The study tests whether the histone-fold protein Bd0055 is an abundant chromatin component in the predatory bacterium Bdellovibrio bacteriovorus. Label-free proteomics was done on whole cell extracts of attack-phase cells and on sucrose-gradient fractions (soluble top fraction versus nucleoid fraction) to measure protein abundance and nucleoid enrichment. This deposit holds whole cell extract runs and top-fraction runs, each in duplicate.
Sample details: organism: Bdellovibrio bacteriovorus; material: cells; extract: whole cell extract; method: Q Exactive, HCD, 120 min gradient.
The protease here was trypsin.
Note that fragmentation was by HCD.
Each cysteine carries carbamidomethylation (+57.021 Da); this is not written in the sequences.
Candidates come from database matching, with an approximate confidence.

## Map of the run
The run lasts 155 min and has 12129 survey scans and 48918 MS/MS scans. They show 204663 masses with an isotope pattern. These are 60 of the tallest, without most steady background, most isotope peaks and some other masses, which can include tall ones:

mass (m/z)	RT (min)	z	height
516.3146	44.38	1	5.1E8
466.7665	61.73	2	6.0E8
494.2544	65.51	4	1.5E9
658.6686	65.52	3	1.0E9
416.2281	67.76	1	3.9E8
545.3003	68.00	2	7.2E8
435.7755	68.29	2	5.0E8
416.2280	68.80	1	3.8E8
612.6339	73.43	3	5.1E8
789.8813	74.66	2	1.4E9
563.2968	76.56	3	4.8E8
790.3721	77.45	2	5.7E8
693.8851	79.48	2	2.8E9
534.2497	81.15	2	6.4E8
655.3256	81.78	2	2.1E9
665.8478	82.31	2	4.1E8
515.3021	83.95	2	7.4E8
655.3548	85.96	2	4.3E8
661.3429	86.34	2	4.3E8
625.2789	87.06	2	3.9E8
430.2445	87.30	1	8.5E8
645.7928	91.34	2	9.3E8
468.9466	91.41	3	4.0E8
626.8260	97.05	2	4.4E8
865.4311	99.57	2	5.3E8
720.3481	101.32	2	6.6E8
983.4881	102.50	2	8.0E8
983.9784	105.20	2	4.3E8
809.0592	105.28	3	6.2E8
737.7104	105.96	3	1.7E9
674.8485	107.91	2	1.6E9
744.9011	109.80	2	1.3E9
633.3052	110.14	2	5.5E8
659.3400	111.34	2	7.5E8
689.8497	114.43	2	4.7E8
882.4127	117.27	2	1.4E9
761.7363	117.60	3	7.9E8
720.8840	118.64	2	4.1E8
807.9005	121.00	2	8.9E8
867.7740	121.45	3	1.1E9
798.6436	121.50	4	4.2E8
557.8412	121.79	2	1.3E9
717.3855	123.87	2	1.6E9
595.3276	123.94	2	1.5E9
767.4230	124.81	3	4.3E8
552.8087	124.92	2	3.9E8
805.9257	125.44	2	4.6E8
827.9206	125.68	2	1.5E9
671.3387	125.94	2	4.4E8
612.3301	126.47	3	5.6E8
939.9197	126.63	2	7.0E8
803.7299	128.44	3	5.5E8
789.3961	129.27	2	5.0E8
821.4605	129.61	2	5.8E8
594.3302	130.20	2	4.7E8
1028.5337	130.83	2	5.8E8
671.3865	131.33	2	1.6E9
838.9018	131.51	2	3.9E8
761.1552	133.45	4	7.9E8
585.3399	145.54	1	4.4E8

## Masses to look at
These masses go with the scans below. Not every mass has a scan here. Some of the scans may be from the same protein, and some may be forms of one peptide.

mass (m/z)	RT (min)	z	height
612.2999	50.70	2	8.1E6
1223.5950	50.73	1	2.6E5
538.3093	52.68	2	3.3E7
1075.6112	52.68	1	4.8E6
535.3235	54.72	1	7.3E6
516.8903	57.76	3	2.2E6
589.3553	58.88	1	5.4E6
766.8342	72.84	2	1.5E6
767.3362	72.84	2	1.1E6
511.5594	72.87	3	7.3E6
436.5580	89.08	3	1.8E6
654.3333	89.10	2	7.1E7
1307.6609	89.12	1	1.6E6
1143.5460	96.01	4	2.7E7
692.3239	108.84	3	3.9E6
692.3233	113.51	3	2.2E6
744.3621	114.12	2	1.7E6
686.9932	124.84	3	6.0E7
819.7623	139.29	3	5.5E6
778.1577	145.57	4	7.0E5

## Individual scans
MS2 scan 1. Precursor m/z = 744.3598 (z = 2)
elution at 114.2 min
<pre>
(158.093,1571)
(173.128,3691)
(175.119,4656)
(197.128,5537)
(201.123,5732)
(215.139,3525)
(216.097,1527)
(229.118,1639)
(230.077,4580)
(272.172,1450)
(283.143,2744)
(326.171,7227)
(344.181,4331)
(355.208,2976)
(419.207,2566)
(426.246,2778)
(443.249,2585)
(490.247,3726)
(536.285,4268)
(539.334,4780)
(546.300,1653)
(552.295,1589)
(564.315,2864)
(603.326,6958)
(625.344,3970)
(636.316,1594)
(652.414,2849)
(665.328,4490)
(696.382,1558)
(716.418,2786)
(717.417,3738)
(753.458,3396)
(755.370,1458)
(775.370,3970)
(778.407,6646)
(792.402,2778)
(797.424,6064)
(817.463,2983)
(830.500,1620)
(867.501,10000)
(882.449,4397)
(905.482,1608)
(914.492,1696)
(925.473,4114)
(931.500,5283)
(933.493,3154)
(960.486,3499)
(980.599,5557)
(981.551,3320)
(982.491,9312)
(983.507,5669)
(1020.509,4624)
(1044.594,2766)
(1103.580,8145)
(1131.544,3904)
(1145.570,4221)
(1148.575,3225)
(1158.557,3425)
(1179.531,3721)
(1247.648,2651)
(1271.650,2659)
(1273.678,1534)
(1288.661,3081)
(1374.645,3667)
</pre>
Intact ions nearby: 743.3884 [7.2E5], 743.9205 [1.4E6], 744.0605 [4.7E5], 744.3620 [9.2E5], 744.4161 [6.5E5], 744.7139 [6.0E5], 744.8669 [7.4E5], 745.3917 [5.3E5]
Proposed peptide: IN[Deamidated]NYGFIETPYR 98%
Marked peaks: 158.093 y1-NH3 | 175.119 y1 | 201.123 a2 | 229.118 b2 | 326.171 int. IET-H2O | 344.181 int. IET | 536.285 y4 | 665.328 y5 | 778.407 y6 | 925.473 y7 | 982.491 y8 | 1145.570 y9 | 1374.645 y11

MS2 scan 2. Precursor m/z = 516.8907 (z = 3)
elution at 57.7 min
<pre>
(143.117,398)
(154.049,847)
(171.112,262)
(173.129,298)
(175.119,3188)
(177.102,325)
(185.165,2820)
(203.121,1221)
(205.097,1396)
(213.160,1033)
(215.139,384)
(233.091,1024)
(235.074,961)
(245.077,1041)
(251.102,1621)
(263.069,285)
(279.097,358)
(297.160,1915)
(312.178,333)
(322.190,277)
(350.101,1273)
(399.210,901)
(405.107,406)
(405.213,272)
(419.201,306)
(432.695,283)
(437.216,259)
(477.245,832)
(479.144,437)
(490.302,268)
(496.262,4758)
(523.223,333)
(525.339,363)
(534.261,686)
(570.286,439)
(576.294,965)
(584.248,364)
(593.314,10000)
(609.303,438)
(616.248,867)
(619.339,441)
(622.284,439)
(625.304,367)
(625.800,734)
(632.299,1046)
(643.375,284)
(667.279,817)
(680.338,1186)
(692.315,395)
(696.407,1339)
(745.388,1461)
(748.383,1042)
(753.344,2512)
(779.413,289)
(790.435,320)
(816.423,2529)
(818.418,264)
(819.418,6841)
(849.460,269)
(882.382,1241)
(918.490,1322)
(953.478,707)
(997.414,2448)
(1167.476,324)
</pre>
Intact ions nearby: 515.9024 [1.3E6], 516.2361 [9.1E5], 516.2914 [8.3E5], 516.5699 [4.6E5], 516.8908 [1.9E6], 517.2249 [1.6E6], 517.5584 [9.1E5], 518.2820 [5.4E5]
Proposed peptide: FGISM[Oxidation]DECPPSHR 99%
Marked peaks: 143.117 int. GI-CO | 171.112 int. GI | 175.119 y1 | 177.102 a2 | 205.097 b2 | 235.074 int. SM[Oxidation] | 245.077 int. DE | 263.069 int. M[Oxidation]D | 297.160 y5(2+) | 312.178 y2 | 350.101 int. SM[Oxidation]D | 399.210 y3 | 405.107 int. DEC | 405.213 b4 | 419.201 int. PPSH | 432.695 y7-H2O(2+) | 479.144 int. SM[Oxidation]DE | 496.262 y4 | 576.294 y5-NH3 | 584.248 y10-CH4SO(2+) | 593.314 y5 | 616.248 y10(2+) | 667.279 b6 | 753.344 y6 | 882.382 y7 | 997.414 y8
Another precursor seems to contribute: IVAEETTLR (2+, m/z 516.29): 213.160 b2 | 619.339 y5 | 748.383 y6 | 819.418 y7 | 918.490 y8

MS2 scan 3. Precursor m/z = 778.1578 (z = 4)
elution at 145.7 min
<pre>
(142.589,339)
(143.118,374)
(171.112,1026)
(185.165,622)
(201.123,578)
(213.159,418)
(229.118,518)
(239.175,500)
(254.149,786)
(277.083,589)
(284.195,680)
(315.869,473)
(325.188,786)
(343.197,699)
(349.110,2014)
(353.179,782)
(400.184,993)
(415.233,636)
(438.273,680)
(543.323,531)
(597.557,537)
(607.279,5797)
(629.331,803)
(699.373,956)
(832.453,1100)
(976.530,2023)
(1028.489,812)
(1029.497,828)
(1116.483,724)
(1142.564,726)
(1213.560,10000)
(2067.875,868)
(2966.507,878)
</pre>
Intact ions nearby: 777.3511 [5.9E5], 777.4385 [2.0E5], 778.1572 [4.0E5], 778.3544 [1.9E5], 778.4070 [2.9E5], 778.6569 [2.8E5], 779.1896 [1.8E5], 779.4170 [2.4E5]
Proposed peptide: VALMDVSPSQLVSIAASLIPFLEHDDANR with an M+1 precursor 60%
Marked peaks: 143.118 a2 | 171.112 b2 | 185.165 int. LV-CO | 201.123 int. SI | 213.159 int. LV | 284.195 b3 | 343.197 int. SIAA | 415.233 b4 | 607.279 y10(2+) | 629.331 b6 | 1028.489 b10 | 1029.497 b10 M+1 | 1116.483 y9 | 1213.560 y10

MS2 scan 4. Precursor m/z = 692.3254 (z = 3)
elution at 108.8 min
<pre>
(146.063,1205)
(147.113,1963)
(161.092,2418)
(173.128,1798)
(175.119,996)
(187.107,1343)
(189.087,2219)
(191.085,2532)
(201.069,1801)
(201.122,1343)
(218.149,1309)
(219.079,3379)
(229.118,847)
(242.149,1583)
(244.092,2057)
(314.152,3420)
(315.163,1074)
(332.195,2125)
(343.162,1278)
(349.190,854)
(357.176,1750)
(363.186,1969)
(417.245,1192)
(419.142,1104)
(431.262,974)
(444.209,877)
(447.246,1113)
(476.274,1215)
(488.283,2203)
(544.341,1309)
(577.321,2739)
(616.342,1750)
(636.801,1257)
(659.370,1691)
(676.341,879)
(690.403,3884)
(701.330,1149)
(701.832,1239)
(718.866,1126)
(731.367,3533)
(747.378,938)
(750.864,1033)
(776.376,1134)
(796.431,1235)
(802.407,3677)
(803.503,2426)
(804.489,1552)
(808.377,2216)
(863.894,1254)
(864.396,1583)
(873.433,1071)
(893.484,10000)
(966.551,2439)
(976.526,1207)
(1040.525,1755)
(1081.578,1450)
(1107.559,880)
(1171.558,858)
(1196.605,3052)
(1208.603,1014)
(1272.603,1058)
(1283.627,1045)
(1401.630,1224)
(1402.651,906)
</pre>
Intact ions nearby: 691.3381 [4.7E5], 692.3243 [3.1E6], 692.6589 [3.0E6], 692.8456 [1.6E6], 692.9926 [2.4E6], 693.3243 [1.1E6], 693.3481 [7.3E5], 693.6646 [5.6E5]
Proposed peptide: MSLQDVETMM[Oxidation]PHDLVNAK 95%; MSLQDVETM[Oxidation]MPHDLVNAK 5%
The site of the modification is ambiguous.
Marked peaks, taking the likeliest candidate: 147.113 y1 | 191.085 a2 | 201.069 b2-H2O | 201.122 y2-NH3 | 218.149 y2 | 219.079 b2 | 229.118 int. VE | 242.149 int. LQ | 244.092 int. QD | 314.152 b3-H2O | 315.163 y3-NH3 | 332.195 y3 | 343.162 int. QDV | 357.176 int. LQD | 431.262 y4 | 444.209 int. SLQD | 447.246 y8(2+) | 544.341 y5 | 636.801 y11(2+) | 659.370 y6 | 676.341 int. PHDLVN | 701.330 y12(2+) | 701.832 y12(2+) M+1 | 718.866 y13-CH4SO(2+) | 750.864 y13(2+) | 776.376 y14-CH4SO(2+) | 796.431 y7 | 808.377 y14(2+) | 893.484 y8 | 976.526 y9-CH4SO | 1040.525 y9 | 1107.559 y10-CH4SO | 1171.558 y10 | 1208.603 y11-CH4SO | 1272.603 y11 | 1401.630 y12

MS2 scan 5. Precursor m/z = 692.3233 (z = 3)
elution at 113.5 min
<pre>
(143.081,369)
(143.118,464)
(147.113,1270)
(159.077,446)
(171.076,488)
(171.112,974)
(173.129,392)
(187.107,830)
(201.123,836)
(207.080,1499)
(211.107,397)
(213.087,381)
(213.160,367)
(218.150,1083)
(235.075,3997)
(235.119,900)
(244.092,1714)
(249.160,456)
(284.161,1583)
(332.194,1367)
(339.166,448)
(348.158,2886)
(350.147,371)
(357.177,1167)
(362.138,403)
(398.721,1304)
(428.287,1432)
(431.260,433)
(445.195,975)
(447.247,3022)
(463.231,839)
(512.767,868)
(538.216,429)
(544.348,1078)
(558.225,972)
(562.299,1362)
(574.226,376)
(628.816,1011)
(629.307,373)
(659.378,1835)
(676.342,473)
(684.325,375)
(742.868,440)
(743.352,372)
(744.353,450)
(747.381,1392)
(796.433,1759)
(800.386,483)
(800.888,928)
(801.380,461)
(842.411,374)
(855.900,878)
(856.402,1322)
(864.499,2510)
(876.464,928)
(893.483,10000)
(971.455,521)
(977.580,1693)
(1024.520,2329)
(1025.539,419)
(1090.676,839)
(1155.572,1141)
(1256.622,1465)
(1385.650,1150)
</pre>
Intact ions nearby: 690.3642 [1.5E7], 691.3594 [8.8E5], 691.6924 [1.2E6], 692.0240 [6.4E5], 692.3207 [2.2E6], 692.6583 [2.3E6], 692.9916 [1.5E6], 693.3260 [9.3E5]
The same precursor as scan 4, but 5 min later. A modification may sit on another residue here, which would move the fragments between the two sites. Recurring here: that scan's y2, y3, y4, y5, y6, y7, y8 and y8(2+).
Proposed peptide: M[Oxidation]SLQDVETMMPHDLVNAK 99%
Marked peaks: 147.113 y1 | 171.076 b2-CH4SO | 201.123 y2-NH3 | 207.080 a2 | 213.160 int. LV | 218.150 y2 | 235.075 b2 | 235.119 int. PH | 244.092 int. QD | 284.161 b3-CH4SO | 332.194 y3 | 348.158 b3 | 350.147 int. PHD | 357.177 int. LQD | 362.138 int. ETM | 398.721 y7(2+) | 431.260 y4 | 445.195 int. DVET | 447.247 y8(2+) | 463.231 int. PHDL | 512.767 y9(2+) | 544.348 y5 | 562.299 int. PHDLV | 574.226 b5-NH3 | 628.816 y11(2+) | 659.378 y6 | 676.342 int. PHDLVN | 684.325 y12-H2O(2+) | 742.868 y13(2+) | 796.433 y7 | 800.386 y14(2+) | 800.888 y14(2+) M+1 | 855.900 y15-NH3(2+) | 856.402 b8-CH4SO | 876.464 y8-NH3 | 893.483 y8 | 1024.520 y9 | 1155.572 y10 | 1256.622 y11 | 1385.650 y12

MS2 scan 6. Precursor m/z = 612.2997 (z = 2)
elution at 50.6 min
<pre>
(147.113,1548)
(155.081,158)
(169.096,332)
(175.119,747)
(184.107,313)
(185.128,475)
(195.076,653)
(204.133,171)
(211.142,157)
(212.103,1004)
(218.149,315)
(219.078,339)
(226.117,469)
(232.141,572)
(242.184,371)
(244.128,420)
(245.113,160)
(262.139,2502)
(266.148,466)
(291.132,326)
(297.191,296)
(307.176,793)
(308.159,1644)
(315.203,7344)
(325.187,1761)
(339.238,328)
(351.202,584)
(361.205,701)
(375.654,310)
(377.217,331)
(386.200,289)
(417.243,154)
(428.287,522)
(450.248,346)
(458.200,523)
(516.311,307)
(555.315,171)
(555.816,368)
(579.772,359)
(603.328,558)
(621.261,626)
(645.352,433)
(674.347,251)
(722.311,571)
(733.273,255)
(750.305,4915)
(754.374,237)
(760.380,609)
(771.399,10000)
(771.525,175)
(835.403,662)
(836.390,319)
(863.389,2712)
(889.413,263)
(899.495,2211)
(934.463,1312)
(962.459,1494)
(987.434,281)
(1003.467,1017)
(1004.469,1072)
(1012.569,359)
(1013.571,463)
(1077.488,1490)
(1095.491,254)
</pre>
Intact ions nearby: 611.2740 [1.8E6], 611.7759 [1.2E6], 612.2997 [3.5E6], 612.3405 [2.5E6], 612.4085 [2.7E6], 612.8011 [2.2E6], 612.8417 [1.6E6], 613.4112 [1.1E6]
Proposed peptide: RDGEYEIVDK 99%
Marked peaks: 147.113 y1 | 244.128 y2-H2O | 245.113 y2-NH3 | 262.139 y2 | 361.205 y3 | 375.654 b6(2+) | 458.200 b4 | 603.328 y5 | 621.261 b5 | 722.311 a6 | 733.273 b6-NH3 | 750.305 b6 | 863.389 b7 | 934.463 y8-H2O | 962.459 b8 | 1077.488 b9

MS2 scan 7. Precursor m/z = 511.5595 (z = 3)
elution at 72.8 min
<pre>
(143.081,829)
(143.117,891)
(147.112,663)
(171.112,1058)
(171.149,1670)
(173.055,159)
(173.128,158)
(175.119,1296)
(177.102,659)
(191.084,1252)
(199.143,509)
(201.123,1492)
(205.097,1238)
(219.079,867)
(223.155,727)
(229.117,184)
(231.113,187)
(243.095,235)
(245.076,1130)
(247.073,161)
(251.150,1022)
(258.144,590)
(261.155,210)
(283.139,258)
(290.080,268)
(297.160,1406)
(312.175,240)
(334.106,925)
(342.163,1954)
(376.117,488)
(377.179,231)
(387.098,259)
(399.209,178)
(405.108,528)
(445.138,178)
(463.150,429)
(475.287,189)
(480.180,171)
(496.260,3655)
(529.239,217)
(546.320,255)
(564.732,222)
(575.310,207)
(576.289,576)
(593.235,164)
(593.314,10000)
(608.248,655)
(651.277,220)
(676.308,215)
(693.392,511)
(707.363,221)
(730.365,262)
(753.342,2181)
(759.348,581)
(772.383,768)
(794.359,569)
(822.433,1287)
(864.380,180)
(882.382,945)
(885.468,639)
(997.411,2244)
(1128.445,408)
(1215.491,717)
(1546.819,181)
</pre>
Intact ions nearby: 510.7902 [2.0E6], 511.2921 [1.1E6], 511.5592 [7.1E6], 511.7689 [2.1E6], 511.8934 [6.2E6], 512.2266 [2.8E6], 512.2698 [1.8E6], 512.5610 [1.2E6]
Compared with scan 2, the neutral mass is about 15.99 Da lighter. The peaks in common include scan 2's y2, y3, y4, y5, y5(2+), y6, y7 and y8. Shifted by that mass, divided by the ion's charge: scan 2's b6 to 651.277, y10(2+) to 608.248.
Proposed peptide: FGISMDECPPSHR 99%
Marked peaks: 143.117 int. GI-CO | 171.112 int. GI | 173.128 int. IS-CO | 175.119 y1 | 177.102 a2 | 191.084 int. SM-CO | 201.123 int. IS | 205.097 b2 | 219.079 int. SM | 245.076 int. DE | 247.073 int. MD | 258.144 int. GIS | 290.080 int. EC | 297.160 y5(2+) | 312.175 y2 | 334.106 int. SMD | 376.117 int. MDE | 377.179 y6(2+) | 387.098 int. DEC-H2O | 399.209 y3 | 405.108 int. DEC | 463.150 int. SMDE | 496.260 y4 | 564.732 y9(2+) | 575.310 y5-H2O | 576.289 y5-NH3 | 593.314 y5 | 608.248 y10(2+) | 651.277 b6 | 753.342 y6 | 864.380 y7-H2O | 882.382 y7 | 997.411 y8 | 1128.445 y9 | 1215.491 y10

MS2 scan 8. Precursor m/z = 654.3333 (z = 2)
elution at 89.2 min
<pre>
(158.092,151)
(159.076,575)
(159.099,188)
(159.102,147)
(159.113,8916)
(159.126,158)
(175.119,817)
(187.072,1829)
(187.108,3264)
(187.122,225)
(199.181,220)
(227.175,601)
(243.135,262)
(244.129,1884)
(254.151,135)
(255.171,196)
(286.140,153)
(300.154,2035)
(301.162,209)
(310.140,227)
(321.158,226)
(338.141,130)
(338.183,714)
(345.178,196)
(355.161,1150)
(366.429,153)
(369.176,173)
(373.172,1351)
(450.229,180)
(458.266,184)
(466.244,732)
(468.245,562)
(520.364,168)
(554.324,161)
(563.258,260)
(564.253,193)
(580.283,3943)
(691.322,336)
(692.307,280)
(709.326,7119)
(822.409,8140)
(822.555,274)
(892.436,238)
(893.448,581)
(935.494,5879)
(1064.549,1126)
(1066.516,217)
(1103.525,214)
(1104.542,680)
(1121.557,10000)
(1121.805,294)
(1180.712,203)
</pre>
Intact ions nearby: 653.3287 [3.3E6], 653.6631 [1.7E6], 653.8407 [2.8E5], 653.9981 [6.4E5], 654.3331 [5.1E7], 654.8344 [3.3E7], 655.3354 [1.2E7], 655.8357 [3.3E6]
Proposed peptide: SVGELLENQYR 99%
Marked peaks: 158.092 y1-NH3 | 159.076 int. GE-CO | 159.113 a2 | 175.119 y1 | 187.072 int. GE | 187.108 b2 | 199.181 int. LL-CO | 227.175 int. LL | 243.135 int. EL | 244.129 b3 | 286.140 int. VGE | 300.154 int. GEL | 321.158 y2-NH3 | 338.183 y2 | 345.178 a4 | 373.172 b4 | 466.244 y3 | 563.258 y4-NH3 | 580.283 y4 | 691.322 y5-H2O | 709.326 y5 | 822.409 y6 | 935.494 y7 | 1121.557 y9

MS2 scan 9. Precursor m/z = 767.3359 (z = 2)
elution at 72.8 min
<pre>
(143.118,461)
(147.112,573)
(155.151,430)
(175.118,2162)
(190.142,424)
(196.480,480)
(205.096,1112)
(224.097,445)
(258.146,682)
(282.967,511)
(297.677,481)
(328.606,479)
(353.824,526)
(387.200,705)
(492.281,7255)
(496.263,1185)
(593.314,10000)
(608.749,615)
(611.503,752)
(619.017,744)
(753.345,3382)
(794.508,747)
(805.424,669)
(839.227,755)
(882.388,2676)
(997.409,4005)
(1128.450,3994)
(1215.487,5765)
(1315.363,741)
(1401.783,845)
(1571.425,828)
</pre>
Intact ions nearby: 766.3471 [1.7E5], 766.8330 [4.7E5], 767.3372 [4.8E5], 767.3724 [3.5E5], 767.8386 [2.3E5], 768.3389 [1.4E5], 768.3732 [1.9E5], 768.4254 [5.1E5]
Proposed peptide: FGISMDECPPSHR with an M+1 precursor 99%
Marked peaks: 175.118 y1 | 205.096 b2 | 258.146 int. GIS | 387.200 b4-H2O | 496.263 y4 | 593.314 y5 | 753.345 y6 | 882.388 y7 | 997.409 y8 | 1128.450 y9 | 1215.487 y10

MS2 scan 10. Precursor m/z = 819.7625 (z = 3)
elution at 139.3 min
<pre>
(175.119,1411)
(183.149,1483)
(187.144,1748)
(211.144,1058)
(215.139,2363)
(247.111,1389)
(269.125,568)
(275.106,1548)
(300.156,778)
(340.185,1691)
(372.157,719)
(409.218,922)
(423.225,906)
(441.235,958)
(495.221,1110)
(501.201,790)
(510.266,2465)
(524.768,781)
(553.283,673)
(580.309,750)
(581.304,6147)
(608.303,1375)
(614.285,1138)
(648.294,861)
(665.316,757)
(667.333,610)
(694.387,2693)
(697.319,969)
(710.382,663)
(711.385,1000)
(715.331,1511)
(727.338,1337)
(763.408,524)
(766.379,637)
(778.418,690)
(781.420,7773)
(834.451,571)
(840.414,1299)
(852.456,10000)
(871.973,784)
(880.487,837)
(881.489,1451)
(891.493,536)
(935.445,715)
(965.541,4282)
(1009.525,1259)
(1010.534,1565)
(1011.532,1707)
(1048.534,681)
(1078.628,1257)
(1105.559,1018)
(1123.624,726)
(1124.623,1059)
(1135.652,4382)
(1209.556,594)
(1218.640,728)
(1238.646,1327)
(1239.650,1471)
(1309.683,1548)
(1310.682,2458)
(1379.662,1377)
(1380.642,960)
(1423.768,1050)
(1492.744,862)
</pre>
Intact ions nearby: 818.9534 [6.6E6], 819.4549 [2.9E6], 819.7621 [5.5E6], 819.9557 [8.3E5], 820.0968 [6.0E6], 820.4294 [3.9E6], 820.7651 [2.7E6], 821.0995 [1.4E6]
Proposed peptide: no reliable match

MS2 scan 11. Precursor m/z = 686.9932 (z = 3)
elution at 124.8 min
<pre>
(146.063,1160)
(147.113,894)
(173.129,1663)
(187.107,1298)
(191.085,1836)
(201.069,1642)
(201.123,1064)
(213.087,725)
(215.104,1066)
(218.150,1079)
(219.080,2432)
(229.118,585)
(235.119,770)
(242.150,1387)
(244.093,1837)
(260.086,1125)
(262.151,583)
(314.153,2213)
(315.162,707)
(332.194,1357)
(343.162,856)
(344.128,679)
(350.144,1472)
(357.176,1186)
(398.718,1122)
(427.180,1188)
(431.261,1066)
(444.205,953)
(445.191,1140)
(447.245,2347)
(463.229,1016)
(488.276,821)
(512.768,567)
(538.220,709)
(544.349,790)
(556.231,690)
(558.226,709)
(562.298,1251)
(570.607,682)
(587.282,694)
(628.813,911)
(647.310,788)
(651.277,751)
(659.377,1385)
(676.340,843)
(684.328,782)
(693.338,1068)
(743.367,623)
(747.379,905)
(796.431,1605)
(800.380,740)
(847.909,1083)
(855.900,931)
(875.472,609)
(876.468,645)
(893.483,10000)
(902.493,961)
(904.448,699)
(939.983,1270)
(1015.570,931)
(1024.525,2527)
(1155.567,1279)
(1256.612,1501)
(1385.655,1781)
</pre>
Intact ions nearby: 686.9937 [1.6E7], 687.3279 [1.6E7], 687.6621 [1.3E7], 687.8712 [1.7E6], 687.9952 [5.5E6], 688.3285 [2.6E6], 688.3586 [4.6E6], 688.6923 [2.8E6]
Compared with scan 5, this peptide measures about 15.99 Da lighter. The peaks in common include that scan's y8(2+), y9, y9(2+), y10, y11, y11(2+), y12 and y14(2+). Shifted by that mass: scan 5's b2 to 219.080.
Proposed peptide: MSLQDVETMMPHDLVNAK 99%
Marked peaks: 147.113 y1 | 187.107 int. DV-CO | 191.085 a2 | 201.069 b2-H2O | 201.123 y2-NH3 | 215.104 int. DV | 218.150 y2 | 219.080 b2 | 229.118 int. VE | 235.119 int. PH | 242.150 int. LQ | 244.093 int. QD | 314.153 b3-H2O | 332.194 y3 | 343.162 int. QDV | 350.144 int. PHD | 357.176 int. LQD | 398.718 y7(2+) | 431.261 y4 | 445.191 int. DVET | 447.245 y8(2+) | 463.229 int. PHDL | 512.768 y9(2+) | 544.349 y5 | 558.226 b5-NH3 | 562.298 int. PHDLV | 628.813 y11(2+) | 659.377 y6 | 676.340 int. PHDLVN | 684.328 y12-H2O(2+) | 693.338 y12(2+) | 796.431 y7 | 800.380 y14(2+) | 855.900 y15-NH3(2+) | 875.472 y8-H2O | 876.468 y8-H2O M+1 | 893.483 y8 | 1024.525 y9 | 1155.567 y10 | 1256.612 y11 | 1385.655 y12

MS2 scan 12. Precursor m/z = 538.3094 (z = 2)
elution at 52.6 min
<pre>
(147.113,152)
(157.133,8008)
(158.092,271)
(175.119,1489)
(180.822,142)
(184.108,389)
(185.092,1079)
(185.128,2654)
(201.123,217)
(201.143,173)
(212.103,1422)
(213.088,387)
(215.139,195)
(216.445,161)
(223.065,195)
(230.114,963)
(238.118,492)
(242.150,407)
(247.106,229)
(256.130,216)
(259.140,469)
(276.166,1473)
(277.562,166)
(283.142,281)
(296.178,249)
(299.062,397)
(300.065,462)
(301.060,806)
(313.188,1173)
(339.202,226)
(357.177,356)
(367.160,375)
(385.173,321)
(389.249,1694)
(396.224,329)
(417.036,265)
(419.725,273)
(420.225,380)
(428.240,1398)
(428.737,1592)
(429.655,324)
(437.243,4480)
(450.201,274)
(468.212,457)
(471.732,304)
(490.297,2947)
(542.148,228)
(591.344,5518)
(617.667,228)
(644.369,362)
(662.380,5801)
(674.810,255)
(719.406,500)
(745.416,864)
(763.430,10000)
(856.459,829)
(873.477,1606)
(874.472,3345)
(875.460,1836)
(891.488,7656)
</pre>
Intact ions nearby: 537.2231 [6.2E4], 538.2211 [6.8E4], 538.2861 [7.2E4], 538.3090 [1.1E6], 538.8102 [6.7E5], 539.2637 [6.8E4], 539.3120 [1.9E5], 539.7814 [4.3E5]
Proposed peptide: AIQTATTITR 99%
Marked peaks: 157.133 a2 | 158.092 y1-NH3 | 175.119 y1 | 185.128 b2 | 212.103 int. QT-H2O | 215.139 int. TI | 230.114 int. QT | 242.150 int. IQ | 259.140 y2-NH3 | 276.166 y2 | 296.178 y5(2+) | 313.188 b3 | 389.249 y3 | 396.224 b4-H2O | 437.243 y8-H2O(2+) | 490.297 y4 | 591.344 y5 | 644.369 y6-H2O | 662.380 y6 | 745.416 y7-H2O | 763.430 y7 | 873.477 y8-H2O | 891.488 y8

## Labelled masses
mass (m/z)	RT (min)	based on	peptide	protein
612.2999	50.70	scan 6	RDGEYEIVDK	rpoB
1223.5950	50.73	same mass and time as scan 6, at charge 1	RDGEYEIVDK	rpoB
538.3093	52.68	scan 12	AIQTATTITR	rpoB
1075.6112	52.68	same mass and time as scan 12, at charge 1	AIQTATTITR	rpoB
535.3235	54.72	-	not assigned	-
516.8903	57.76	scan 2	FGISM[Oxidation]DECPPSHR	rpoB
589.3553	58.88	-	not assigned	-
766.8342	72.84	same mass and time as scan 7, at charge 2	FGISMDECPPSHR	rpoB
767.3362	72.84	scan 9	FGISMDECPPSHR with an M+1 precursor	rpoB
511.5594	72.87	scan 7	FGISMDECPPSHR	rpoB
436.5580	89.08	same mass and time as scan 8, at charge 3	SVGELLENQYR	rpoB
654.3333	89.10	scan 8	SVGELLENQYR	rpoB
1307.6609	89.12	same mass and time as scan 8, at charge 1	SVGELLENQYR	rpoB
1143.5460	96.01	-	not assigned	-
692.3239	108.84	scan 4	MSLQDVETMM[Oxidation]PHDLVNAK (site uncertain)	rpoB
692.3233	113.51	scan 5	M[Oxidation]SLQDVETMMPHDLVNAK	rpoB
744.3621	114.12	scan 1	IN[Deamidated]NYGFIETPYR	rpoB
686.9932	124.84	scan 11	MSLQDVETMMPHDLVNAK	rpoB
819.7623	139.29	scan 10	not assigned	-
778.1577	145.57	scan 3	VALMDVSPSQLVSIAASLIPFLEHDDANR with an M+1 precursor (uncertain)	rpoB, if the peptide is right

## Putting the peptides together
- Scans 1, 2, 4, 5, 6, 7, 8, 9, 11 and 12: 6 peptides of DNA-directed RNA polymerase subunit beta (rpoB, Q6MJ09). These scans cover residues 429-441, 478-488, 502-519, 604-615 and 651-670 of its 1412 residues. Scan 3 may belong here too.